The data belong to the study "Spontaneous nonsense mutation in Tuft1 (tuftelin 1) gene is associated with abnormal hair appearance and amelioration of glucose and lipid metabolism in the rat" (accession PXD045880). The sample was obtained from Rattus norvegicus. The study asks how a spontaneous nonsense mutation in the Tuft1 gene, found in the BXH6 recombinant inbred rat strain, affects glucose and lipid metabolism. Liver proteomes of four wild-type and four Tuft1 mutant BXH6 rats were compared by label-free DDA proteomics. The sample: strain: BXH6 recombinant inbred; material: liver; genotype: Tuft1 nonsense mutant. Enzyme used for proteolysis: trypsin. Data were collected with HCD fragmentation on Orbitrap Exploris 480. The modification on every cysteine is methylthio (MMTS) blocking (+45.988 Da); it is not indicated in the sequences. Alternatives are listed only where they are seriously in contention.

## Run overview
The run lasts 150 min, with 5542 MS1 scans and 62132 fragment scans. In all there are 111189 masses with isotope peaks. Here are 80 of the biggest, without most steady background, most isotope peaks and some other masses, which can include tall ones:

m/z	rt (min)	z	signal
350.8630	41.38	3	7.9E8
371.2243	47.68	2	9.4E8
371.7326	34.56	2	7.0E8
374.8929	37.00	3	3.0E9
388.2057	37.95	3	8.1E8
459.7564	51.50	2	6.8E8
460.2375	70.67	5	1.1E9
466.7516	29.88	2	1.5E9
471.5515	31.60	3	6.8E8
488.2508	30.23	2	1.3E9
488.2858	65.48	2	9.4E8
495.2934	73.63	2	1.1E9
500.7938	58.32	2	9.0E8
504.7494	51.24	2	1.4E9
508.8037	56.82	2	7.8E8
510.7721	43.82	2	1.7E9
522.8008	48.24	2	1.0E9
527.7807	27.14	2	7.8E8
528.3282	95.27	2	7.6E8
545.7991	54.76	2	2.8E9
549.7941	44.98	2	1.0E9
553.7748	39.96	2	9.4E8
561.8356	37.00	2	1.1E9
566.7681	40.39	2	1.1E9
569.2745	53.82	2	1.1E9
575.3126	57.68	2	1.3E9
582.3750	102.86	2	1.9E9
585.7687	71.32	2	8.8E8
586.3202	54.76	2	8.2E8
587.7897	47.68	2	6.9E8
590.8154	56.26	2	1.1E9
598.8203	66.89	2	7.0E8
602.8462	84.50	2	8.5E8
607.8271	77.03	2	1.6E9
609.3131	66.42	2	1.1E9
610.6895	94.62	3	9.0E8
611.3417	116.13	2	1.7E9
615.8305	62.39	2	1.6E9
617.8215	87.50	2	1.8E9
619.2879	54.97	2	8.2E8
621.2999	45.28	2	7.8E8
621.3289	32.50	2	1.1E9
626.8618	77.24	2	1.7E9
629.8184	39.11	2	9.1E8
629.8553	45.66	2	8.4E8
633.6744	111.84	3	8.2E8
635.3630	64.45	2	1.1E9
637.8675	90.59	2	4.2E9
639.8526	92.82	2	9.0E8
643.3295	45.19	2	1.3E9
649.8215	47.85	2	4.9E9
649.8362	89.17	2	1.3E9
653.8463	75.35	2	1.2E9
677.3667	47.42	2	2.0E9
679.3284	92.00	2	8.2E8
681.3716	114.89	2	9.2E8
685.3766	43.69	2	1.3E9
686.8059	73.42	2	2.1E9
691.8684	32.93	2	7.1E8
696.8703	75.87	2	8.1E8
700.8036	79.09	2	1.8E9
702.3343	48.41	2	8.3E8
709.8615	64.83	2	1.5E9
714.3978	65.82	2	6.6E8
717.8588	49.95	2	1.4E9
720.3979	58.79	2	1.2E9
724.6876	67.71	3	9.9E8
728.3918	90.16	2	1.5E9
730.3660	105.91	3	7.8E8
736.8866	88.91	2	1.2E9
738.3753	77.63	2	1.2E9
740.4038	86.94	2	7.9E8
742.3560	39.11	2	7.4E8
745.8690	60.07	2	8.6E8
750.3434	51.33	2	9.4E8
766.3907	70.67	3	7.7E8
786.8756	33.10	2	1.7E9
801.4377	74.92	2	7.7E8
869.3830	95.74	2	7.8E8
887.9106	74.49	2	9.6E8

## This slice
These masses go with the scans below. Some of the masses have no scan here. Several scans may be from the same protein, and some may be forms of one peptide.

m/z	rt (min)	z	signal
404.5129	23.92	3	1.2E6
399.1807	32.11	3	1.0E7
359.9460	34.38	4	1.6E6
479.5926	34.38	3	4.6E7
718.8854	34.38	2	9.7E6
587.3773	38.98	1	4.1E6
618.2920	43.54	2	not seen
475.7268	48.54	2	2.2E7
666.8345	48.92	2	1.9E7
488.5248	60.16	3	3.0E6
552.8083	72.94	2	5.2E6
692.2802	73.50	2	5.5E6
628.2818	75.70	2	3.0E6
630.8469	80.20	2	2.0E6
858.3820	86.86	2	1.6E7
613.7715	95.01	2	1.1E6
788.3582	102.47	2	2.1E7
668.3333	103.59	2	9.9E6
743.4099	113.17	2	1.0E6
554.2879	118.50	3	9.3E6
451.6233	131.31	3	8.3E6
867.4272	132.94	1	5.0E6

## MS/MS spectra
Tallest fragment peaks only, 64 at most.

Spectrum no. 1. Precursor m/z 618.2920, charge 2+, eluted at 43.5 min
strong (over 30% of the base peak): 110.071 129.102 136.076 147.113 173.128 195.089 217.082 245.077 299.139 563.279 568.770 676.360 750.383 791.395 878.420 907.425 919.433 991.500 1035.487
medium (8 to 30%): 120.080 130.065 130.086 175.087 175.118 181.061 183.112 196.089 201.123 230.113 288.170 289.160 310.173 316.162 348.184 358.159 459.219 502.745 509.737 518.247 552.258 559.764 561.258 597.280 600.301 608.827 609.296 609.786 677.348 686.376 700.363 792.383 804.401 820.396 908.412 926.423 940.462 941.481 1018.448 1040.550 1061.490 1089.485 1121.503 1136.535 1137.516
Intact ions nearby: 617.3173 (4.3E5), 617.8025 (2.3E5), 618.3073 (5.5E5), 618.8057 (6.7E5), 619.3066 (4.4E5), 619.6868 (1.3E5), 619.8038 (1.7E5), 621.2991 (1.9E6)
Peptide: DELSDISQGGSK, very strong, 99%
Peak labels: b2 245.077, y9 878.420, y1 147.113, a2 217.082, y8 791.395, y1-H2O 129.102, y6 563.279, y10 991.500, y7 676.360, y1-NH3 130.086, y11-NH3²⁺ 552.258, p-H2O²⁺ 609.296, y4 348.184, p-NH3²⁺ 609.786, b3 358.159, b11 1089.485, y5-NH3 459.219

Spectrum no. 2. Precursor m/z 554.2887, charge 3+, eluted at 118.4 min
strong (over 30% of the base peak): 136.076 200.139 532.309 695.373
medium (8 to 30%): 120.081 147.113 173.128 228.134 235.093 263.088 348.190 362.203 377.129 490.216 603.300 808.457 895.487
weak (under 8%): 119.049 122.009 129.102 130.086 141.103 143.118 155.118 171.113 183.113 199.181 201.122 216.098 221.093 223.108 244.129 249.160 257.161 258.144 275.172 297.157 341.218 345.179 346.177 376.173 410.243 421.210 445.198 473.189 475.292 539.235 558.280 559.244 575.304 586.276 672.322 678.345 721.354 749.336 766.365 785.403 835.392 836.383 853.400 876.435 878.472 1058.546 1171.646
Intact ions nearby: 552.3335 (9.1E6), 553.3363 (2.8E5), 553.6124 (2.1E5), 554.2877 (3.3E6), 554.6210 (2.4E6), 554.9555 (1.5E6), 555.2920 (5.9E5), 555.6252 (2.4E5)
Peptide: NLCLLYSLYGISQK, very strong, 99%
Peak labels: immonium Y 136.076, y5 532.309, y6 695.373, a2 200.139, y3 362.203, b2 228.134, b4 490.216, y8 895.487, LC internal 263.088, b3 377.129, b5 603.300, y7 808.457, y6²⁺ 348.190, LC-CO internal 235.093, SL-CO internal 173.128, y1 147.113, LCL internal 376.173, y1-H2O 129.102, y4 475.292, y9 1058.546, y2 275.172, SL-H2O internal 183.113, y2-NH3 258.144, GI internal 171.113, b5-NH3 586.276, b6 766.365, GI-CO internal 143.118, SQ internal 216.098, b7-H2O 835.392, b7 853.400, b4-NH3 473.189, y2-H2O 257.161, a5 575.304, y1-NH3 130.086, y10 1171.646, b6-NH3 749.336, CLLY internal 539.235, SL internal 201.122, y3-NH3 345.179, YG internal 221.093, y8-NH3 878.472, y6-NH3 678.345, SLYG internal 421.210

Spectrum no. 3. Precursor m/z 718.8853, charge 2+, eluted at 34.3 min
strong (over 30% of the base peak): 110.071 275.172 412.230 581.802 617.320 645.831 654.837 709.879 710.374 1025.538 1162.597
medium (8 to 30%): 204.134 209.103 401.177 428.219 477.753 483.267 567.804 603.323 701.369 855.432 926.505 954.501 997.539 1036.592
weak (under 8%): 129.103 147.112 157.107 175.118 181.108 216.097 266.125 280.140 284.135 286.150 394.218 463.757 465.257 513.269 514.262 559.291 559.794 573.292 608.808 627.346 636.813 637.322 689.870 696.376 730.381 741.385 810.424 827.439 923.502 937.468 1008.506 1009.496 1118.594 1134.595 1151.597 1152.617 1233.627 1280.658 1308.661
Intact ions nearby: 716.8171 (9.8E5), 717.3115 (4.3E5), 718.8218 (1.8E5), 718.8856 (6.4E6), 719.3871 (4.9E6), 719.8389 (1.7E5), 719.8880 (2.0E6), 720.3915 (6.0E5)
Peptide: REDLLNNVAHAGK, very strong, 99%
Peak labels: b9 1025.538, b10²⁺ 581.802, p-NH3²⁺ 710.374, b11²⁺ 617.320, immonium H 110.071, p-H2O²⁺ 709.879, y3 275.172, y4 412.230, b10 1162.597, b12²⁺ 645.831, b8 954.501, b3 401.177, y11-NH3²⁺ 567.804, y5 483.267, b7 855.432, AH internal 209.103, y10 1036.592, a9 997.539, y2 204.134, a8 926.505, b8²⁺ 477.753, b7²⁺ 428.219, b11 1233.627, b6 741.385, b5 627.346, y11-NH3 1134.595, y1-H2O 129.103, y4-H2O 394.218, b11-NH3²⁺ 608.808, b9-NH3 1008.506, AH-CO internal 181.108, y1 147.112, b4 514.262, y7 696.376, b9²⁺ 513.269, y8 810.424, b10-NH3²⁺ 573.292, AHA internal 280.140, y9 923.502, b2 286.150, b12-NH3²⁺ 637.322, y12 1280.658, HAG internal 266.125, a7 827.439, b8-NH3 937.468

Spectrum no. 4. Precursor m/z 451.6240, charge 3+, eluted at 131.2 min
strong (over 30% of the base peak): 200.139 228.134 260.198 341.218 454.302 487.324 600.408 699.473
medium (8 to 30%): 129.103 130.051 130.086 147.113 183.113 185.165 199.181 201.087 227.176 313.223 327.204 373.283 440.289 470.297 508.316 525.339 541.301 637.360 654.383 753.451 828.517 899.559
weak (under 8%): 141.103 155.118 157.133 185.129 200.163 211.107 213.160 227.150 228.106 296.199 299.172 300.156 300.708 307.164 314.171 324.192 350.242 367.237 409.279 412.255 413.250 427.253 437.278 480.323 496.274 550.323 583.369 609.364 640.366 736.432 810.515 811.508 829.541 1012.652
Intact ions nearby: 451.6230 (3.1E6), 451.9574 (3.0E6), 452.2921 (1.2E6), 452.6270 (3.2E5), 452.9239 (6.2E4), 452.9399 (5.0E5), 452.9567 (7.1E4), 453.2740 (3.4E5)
Peptide: NLLLAEVINIIK, very strong, 99%
Peak labels: b3 341.218, b2 228.134, y5 600.408, y4 487.324, a2 200.139, y2 260.198, y6 699.473, b4 454.302, y1 147.113, LL-CO internal 199.181, LL internal 227.176, y8 899.559, b5 525.339, b6 654.383, y3 373.283, a3 313.223, y7 828.517, y1-NH3 130.086, VI-CO internal 185.165, b5-NH3 508.316, VIN internal 327.204, y1-H2O 129.103, AE internal 201.087, y4-NH3 470.297, b6-NH3 637.360, b7 753.451, VINI internal 440.289, y5²⁺ 300.708, y7-H2O 810.515, y6²⁺ 350.242, VI internal 213.160, LA-CO internal 157.133, b2-NH3 211.107, b3-NH3 324.192, LAE internal 314.171, LA internal 185.129, b4-NH3 437.278, AEV internal 300.156, LLAE internal 427.253

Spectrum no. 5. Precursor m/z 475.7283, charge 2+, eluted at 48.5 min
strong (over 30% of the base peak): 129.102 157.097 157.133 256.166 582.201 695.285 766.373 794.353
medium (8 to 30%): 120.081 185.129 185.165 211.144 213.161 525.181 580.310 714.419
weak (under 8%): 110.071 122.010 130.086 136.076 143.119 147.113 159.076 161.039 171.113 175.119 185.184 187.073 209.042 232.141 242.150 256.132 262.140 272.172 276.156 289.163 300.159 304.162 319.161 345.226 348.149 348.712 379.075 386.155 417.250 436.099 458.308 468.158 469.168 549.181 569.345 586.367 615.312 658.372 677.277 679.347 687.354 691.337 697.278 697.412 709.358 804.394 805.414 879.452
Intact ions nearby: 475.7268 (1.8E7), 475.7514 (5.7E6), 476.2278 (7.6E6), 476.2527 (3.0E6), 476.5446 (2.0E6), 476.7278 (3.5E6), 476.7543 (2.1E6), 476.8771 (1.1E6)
Peptide: GVVLGGCGDK, very strong, 99%
Peak labels: y6 582.201, y7 695.285, a2 129.102, b3 256.166, b2 157.097, y8 794.353, VL-CO internal 185.165, y5 525.181, VL internal 213.161, y3 319.161, y1 147.113, y2 262.140, y4 468.158, y1-NH3 130.086, LG internal 171.113, y7²⁺ 348.149, y7-H2O 677.277, GCGD internal 379.075, LG-CO internal 143.119

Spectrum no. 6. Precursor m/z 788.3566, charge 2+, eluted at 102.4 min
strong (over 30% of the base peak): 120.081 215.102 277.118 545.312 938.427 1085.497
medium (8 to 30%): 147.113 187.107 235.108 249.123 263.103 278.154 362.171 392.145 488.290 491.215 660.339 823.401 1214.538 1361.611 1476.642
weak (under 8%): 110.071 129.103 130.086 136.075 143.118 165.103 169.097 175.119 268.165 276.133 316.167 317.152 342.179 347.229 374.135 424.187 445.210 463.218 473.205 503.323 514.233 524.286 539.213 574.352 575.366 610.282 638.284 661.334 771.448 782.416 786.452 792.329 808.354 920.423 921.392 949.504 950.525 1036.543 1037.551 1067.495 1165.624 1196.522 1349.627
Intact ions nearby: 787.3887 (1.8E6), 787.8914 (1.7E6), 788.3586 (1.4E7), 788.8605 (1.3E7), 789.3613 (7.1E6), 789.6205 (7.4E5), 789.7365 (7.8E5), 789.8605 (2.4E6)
Peptide: VDFEFDYDGPLMK, very strong, 99%
Peak labels: immonium F 120.081, y9 1085.497, y8 938.427, y5 545.312, FE internal 277.118, b2 215.102, y10 1214.538, y7 823.401, FE-CO internal 249.123, b3 362.171, y6 660.339, y11 1361.611, DF internal 263.103, DF-CO internal 235.108, DFE internal 392.145, a2 187.107, y12 1476.642, b4 491.215, y4 488.290, y2 278.154, y1 147.113, DFEF internal 539.213, immonium Y 136.075, a4 463.218, y10-H2O 1196.522, y1-NH3 130.086, FEF internal 424.187, y1-H2O 129.103, y9-H2O 1067.495, DFE-H2O internal 374.135, b4-H2O 473.205, GPL internal 268.165, y8-H2O 920.423, b5 638.284

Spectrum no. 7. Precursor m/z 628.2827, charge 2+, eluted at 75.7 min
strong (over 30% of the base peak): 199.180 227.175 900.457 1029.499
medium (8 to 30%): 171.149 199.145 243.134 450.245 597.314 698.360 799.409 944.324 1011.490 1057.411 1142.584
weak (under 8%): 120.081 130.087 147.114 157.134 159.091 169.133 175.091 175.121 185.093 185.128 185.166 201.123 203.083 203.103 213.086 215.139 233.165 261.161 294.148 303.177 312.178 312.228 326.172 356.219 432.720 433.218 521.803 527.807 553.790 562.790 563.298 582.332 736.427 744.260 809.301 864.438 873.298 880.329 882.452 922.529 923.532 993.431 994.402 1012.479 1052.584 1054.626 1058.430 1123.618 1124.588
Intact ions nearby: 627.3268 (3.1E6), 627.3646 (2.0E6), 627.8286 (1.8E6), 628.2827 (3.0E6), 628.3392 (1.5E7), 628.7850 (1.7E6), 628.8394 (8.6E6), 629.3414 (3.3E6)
Peptide: VVLAEDCWM[Oxidation]K, strong, 90%
Peak labels: a2 171.149, b2 199.145, y8 1057.411, y7 944.324, y6 873.298, immonium W 159.091, y5 744.260, b3 312.228, y1 147.114, y6-CH4SO 809.301, y1-NH3 130.087, y2 294.148

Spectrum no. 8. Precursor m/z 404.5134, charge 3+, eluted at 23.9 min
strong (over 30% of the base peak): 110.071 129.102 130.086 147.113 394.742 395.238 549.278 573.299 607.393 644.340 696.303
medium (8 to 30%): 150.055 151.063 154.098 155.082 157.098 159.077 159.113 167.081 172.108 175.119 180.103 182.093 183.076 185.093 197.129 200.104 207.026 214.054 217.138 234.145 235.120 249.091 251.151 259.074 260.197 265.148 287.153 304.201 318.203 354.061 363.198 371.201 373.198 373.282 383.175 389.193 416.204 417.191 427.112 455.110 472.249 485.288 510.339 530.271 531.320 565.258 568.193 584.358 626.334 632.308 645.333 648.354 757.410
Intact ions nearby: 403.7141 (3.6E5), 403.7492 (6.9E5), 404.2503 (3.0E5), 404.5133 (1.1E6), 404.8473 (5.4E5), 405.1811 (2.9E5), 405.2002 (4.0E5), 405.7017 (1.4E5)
Peptide: TM[Oxidation]GCLATTHSK, very strong, 99%
Peak labels: y1 147.113, y1-H2O 129.102, y5 573.299, y1-NH3 130.086, y6 644.340, immonium H 110.071, y4 472.249, b4 455.110, y3 371.201, y2 234.145, b2 249.091, y7 757.410, y6-H2O 626.334, M[Oxidation]GC internal 354.061, y5²⁺ 287.153, b2-CH4SO 185.093, b5 568.193, a4 427.112

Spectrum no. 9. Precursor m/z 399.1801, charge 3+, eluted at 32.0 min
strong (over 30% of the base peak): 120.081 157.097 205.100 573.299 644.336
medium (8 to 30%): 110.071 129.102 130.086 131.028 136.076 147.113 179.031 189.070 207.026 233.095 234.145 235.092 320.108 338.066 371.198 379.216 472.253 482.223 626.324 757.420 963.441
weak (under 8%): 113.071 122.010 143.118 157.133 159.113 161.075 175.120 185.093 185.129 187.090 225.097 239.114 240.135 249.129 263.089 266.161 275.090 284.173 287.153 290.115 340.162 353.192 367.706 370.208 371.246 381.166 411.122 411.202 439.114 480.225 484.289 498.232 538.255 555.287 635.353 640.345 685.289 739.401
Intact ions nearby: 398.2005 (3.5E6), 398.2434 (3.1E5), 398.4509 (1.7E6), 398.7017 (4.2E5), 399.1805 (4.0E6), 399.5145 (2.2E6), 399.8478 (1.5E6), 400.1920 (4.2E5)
Compared with scan 8, this peptide measures about 16.00 Da lighter. The peaks in common include that scan's y1, y2, y4, y5, y5²⁺, y6 and y7. Moved by the same mass: scan 8's b2 to 233.095, b4 to 439.114.
Peptide: TMGCLATTHSK, very strong, 99%
Peak labels: a2 205.100, y6 644.336, y5 573.299, immonium H 110.071, y7 757.420, GC-CO internal 179.031, y4 472.253, y1-H2O 129.102, GCL internal 320.108, GC internal 207.026, y6-H2O 626.324, y1 147.113, b2 233.095, y2 234.145, MG internal 189.070, CL-CO internal 235.092, y7²⁺ 379.216, y9 963.441, y9²⁺ 482.223, y1-NH3 130.086, MGC internal 338.066, y5-H2O 555.287, b3 290.115, TH internal 239.114, y3-H2O 353.192, HS internal 225.097, LA internal 185.129, ATTH internal 411.202, LA-CO internal 157.133, CL internal 263.089, MG-CO internal 161.075, y7-H2O²⁺ 370.208, b4 439.114, y5²⁺ 287.153, a4 411.122, TTH internal 340.162

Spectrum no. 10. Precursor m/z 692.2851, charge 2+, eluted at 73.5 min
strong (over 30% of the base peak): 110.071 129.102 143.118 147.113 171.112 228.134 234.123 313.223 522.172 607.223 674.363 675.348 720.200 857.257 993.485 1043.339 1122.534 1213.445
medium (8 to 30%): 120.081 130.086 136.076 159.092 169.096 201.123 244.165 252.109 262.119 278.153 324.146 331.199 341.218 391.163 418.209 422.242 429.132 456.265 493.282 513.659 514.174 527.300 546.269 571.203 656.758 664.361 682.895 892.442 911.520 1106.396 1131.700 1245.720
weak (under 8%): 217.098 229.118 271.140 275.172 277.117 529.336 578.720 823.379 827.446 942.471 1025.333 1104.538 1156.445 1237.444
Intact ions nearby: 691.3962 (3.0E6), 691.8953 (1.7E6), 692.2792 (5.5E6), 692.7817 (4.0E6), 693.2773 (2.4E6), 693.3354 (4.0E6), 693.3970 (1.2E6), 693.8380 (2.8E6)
Peptide: AVGIWHCGSCMK, strong, 90%
Peak labels: y8 1043.339, a2 143.118, y7 857.257, b3 228.134, y6 720.200, y10 1213.445, y10²⁺ 607.223, immonium H 110.071, y1 147.113, b2 171.112, a4 313.223, y8²⁺ 522.172, y1-H2O 129.102, y1-NH3 130.086, immonium W 159.092, y5 571.203, b4 341.218, y11²⁺ 656.758, b6 664.361, b10 1106.396, y7²⁺ 429.132, y8-NH3²⁺ 513.659, y2 278.153, b5 527.300, WH internal 324.146, y8-H2O 1025.333, y9²⁺ 578.720, b11 1237.444

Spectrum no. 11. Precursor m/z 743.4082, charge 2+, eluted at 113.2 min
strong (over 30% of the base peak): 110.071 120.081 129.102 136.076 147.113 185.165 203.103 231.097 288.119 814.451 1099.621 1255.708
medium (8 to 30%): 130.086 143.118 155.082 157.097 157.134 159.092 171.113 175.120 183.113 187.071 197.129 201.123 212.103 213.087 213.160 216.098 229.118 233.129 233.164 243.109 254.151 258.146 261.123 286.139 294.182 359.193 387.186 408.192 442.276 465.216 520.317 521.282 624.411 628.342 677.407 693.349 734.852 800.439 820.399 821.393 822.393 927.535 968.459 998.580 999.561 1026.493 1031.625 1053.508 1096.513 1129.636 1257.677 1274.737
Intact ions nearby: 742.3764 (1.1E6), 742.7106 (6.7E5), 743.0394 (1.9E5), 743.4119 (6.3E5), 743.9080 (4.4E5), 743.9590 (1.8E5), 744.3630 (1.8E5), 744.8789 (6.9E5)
Peptide: TEGVTALPYFLFK, very strong, 99%
Peak labels: immonium F 120.081, y6 814.451, y9 1099.621, b3 288.119, b2 231.097, a2 203.103, immonium Y 136.076, y1-H2O 129.102, y11 1255.708, y1 147.113, y7 927.535, y8 998.580, a4 359.193, PYF internal 408.192, y1-NH3 130.086, VT internal 201.123, y2 294.182, GV internal 157.097, b4 387.186, PY internal 261.123, VT-H2O internal 183.113, GVT internal 258.146, b2-H2O 213.087, EG internal 187.071, EGV internal 286.139, PY-CO internal 233.129

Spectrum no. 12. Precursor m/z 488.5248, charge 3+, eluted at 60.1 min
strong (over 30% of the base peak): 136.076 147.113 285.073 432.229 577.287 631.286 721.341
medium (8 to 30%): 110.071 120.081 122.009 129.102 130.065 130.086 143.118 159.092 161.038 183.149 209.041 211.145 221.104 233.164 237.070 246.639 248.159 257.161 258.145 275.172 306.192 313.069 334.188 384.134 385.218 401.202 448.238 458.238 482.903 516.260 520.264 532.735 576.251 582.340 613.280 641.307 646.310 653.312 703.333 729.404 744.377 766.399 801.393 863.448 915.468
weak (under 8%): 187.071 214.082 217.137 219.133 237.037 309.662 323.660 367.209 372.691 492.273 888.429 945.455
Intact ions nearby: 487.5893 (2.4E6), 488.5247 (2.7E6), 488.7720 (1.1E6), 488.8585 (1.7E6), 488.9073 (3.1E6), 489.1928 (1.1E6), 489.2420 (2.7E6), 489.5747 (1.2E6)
Peptide: CYSCGEFGHIQK, very strong, 99%
Peak labels: a2 285.073, immonium Y 136.076, y1 147.113, y8 915.468, y6 729.404, immonium H 110.071, y1-H2O 129.102, immonium F 120.081, a1 122.009, y5 582.340, y1-NH3 130.086, y8²⁺ 458.238, y10²⁺ 576.251, y2-NH3 258.145, y2-H2O 257.161, b2 313.069, y2 275.172, y9²⁺ 532.735

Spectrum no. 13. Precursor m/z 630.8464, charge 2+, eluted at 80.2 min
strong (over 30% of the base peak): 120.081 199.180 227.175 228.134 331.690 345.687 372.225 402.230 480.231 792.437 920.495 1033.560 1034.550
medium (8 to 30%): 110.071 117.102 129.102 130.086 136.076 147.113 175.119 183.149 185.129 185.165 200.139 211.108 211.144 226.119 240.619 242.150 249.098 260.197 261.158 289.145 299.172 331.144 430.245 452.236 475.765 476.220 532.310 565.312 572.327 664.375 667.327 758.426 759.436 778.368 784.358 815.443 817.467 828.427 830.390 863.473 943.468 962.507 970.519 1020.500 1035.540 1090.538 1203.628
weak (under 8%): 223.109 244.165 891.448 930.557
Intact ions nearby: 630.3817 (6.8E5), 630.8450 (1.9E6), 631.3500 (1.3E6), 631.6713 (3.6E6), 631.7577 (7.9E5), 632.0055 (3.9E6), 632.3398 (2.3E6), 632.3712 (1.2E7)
Peptide: VQAFGWSLPQK, strong, 90%
Peak labels: y3 372.225, b2 228.134, immonium F 120.081, y1 147.113, y7 815.443, b3 299.172, y8 962.507, y1-H2O 129.102, b2-NH3 211.108, a2 200.139, y1-NH3 130.086, y6 758.426
Apparently also in the isolation window: LLLGAGAVAYGVR [z=2] - y1 175.119, b2 227.175, y5 565.312, y6 664.375, y8 792.437, y9 863.473, y10 920.495

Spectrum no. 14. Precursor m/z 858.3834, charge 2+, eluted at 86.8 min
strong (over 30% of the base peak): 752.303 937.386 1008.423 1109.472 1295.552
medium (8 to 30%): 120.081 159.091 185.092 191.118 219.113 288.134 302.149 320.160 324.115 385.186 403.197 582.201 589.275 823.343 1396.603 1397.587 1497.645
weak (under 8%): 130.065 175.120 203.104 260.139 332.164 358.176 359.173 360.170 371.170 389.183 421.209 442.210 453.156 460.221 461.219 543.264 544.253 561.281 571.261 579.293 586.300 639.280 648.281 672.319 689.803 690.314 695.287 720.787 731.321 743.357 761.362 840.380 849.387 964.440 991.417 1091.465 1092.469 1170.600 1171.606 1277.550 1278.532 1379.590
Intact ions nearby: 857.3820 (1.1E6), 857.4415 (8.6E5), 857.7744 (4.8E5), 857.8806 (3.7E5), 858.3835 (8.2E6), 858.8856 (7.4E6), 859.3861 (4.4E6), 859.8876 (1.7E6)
Peptide: AFTTWTANAGIEECR, very strong, 99%
Peak labels: y10 1109.472, y9 1008.423, y11 1295.552, y6 752.303, y8 937.386, b2 219.113, b4-H2O 403.197, y7 823.343, y12 1396.603, a2 191.118, y4 582.201, b3-H2O 302.149, TT-H2O internal 185.092, b5-H2O 589.275, b3 320.160, TW internal 288.134, immonium W 159.091, y2 324.115, y13 1497.645, immonium F 120.081, y3 453.156, y5 695.287, TTW-H2O internal 371.170, TW-CO internal 260.139, b4 421.209, y12-H2O²⁺ 689.803, y11²⁺ 648.281, WTA internal 359.173, y11-NH3 1278.532, TWTA internal 460.221, y11-H2O 1277.550, TT internal 203.104, y1 175.120, TTW internal 389.183, y10-H2O 1091.465, y11-H2O²⁺ 639.280, b9 964.440, b7-H2O 761.362

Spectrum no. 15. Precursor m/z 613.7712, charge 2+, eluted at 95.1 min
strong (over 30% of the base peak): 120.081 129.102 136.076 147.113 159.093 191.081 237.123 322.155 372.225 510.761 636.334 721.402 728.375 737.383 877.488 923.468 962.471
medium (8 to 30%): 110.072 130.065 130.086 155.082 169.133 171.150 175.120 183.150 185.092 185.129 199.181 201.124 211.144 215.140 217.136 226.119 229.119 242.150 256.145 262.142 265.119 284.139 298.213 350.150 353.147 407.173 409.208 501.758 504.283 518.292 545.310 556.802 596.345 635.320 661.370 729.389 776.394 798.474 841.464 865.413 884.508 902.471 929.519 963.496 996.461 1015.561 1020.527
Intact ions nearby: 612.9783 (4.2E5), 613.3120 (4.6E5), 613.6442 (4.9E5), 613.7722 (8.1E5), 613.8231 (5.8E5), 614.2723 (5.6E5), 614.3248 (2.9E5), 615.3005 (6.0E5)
Peptide: CGPWTNLFDK, very strong, 99%
Peak labels: immonium F 120.081, y8²⁺ 510.761, y6 737.383, y7 923.468, y1-H2O 129.102, immonium W 159.093, y5 636.334, y1 147.113, y4-H2O 504.283, y2 262.142, y1-NH3 130.086, y8-H2O²⁺ 501.758, y3 409.208

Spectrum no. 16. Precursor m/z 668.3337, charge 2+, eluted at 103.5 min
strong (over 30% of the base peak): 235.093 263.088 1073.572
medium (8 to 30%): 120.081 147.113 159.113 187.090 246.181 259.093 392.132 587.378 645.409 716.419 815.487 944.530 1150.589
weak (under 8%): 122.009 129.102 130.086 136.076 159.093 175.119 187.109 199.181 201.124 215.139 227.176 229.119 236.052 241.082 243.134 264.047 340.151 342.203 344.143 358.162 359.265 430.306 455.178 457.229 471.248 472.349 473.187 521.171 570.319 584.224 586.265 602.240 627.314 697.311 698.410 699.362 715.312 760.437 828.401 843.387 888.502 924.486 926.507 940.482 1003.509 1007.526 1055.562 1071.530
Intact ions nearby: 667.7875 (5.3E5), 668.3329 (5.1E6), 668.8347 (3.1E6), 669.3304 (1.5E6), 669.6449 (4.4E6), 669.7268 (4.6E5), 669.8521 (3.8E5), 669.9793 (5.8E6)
Peptide: CLEEVEDLIVK, very strong, 99%
Peak labels: a2 235.093, y9 1073.572, b2 263.088, y7 815.487, y8 944.530, y6 716.419, y1 147.113, y2 246.181, b3 392.132, y5 587.378, EE internal 259.093, y3 359.265, b4 521.171, y9-H2O 1055.562, y4 472.349, EEV internal 358.162, y1-NH3 130.086, y1-H2O 129.102, a1 122.009, VEDL internal 457.229, LE internal 243.134, LI internal 227.176, EE-H2O internal 241.082, LI-CO internal 199.181, LEEV internal 471.248, EEV-H2O internal 340.151, LE-CO internal 215.139, VED internal 344.143, y6-H2O 698.410, EVED internal 473.187, EV-CO internal 201.124, EV internal 229.119, DLI internal 342.203

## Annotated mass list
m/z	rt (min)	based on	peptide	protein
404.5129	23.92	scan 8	TM[Oxidation]GCLATTHSK	Abat
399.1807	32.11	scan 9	TMGCLATTHSK	Abat
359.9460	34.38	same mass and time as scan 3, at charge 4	REDLLNNVAHAGK	Abat
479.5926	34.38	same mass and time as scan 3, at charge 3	REDLLNNVAHAGK	Abat
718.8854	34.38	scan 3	REDLLNNVAHAGK	Abat
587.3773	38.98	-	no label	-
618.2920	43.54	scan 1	DELSDISQGGSK	Spag9
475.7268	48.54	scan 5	GVVLGGCGDK	Abat
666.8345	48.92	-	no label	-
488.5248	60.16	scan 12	CYSCGEFGHIQK	Cnbp
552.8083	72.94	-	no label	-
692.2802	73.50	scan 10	AVGIWHCGSCMK	Rpl37a
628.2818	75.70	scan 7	VVLAEDCWM[Oxidation]K	Agmat
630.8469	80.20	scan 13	VQAFGWSLPQK	Spag9
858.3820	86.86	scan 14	AFTTWTANAGIEECR	Acox1
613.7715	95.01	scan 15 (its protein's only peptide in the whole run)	CGPWTNLFDK	Ldah (rests on one peptide)
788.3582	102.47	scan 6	VDFEFDYDGPLMK	Abat
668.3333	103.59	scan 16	CLEEVEDLIVK	Abat
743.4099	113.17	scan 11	TEGVTALPYFLFK	Atg7
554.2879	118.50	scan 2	NLCLLYSLYGISQK	Acox1
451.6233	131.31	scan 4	NLLLAEVINIIK	Abat
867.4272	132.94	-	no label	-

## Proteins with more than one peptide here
- Scans 1 and 13: 2 peptides of C-Jun-amino-terminal kinase-interacting protein 4 (Spag9, A0A0G2K6E8). These scans cover residues 262-273 and 647-657 of its 1352 residues.
- Scans 2 and 14: 2 peptides of Peroxisomal acyl-coenzyme A oxidase 1 (Acox1, P07872). These scans cover residues 379-393 and 557-570 of its 661 residues.
- Scans 3, 4, 5, 6, 8, 9 and 16: 6 peptides of 4-aminobutyrate aminotransferase, mitochondrial (Abat, P50554). These scans cover residues 35-47, 221-231, 269-279, 389-413 and 461-470 of its 500 residues.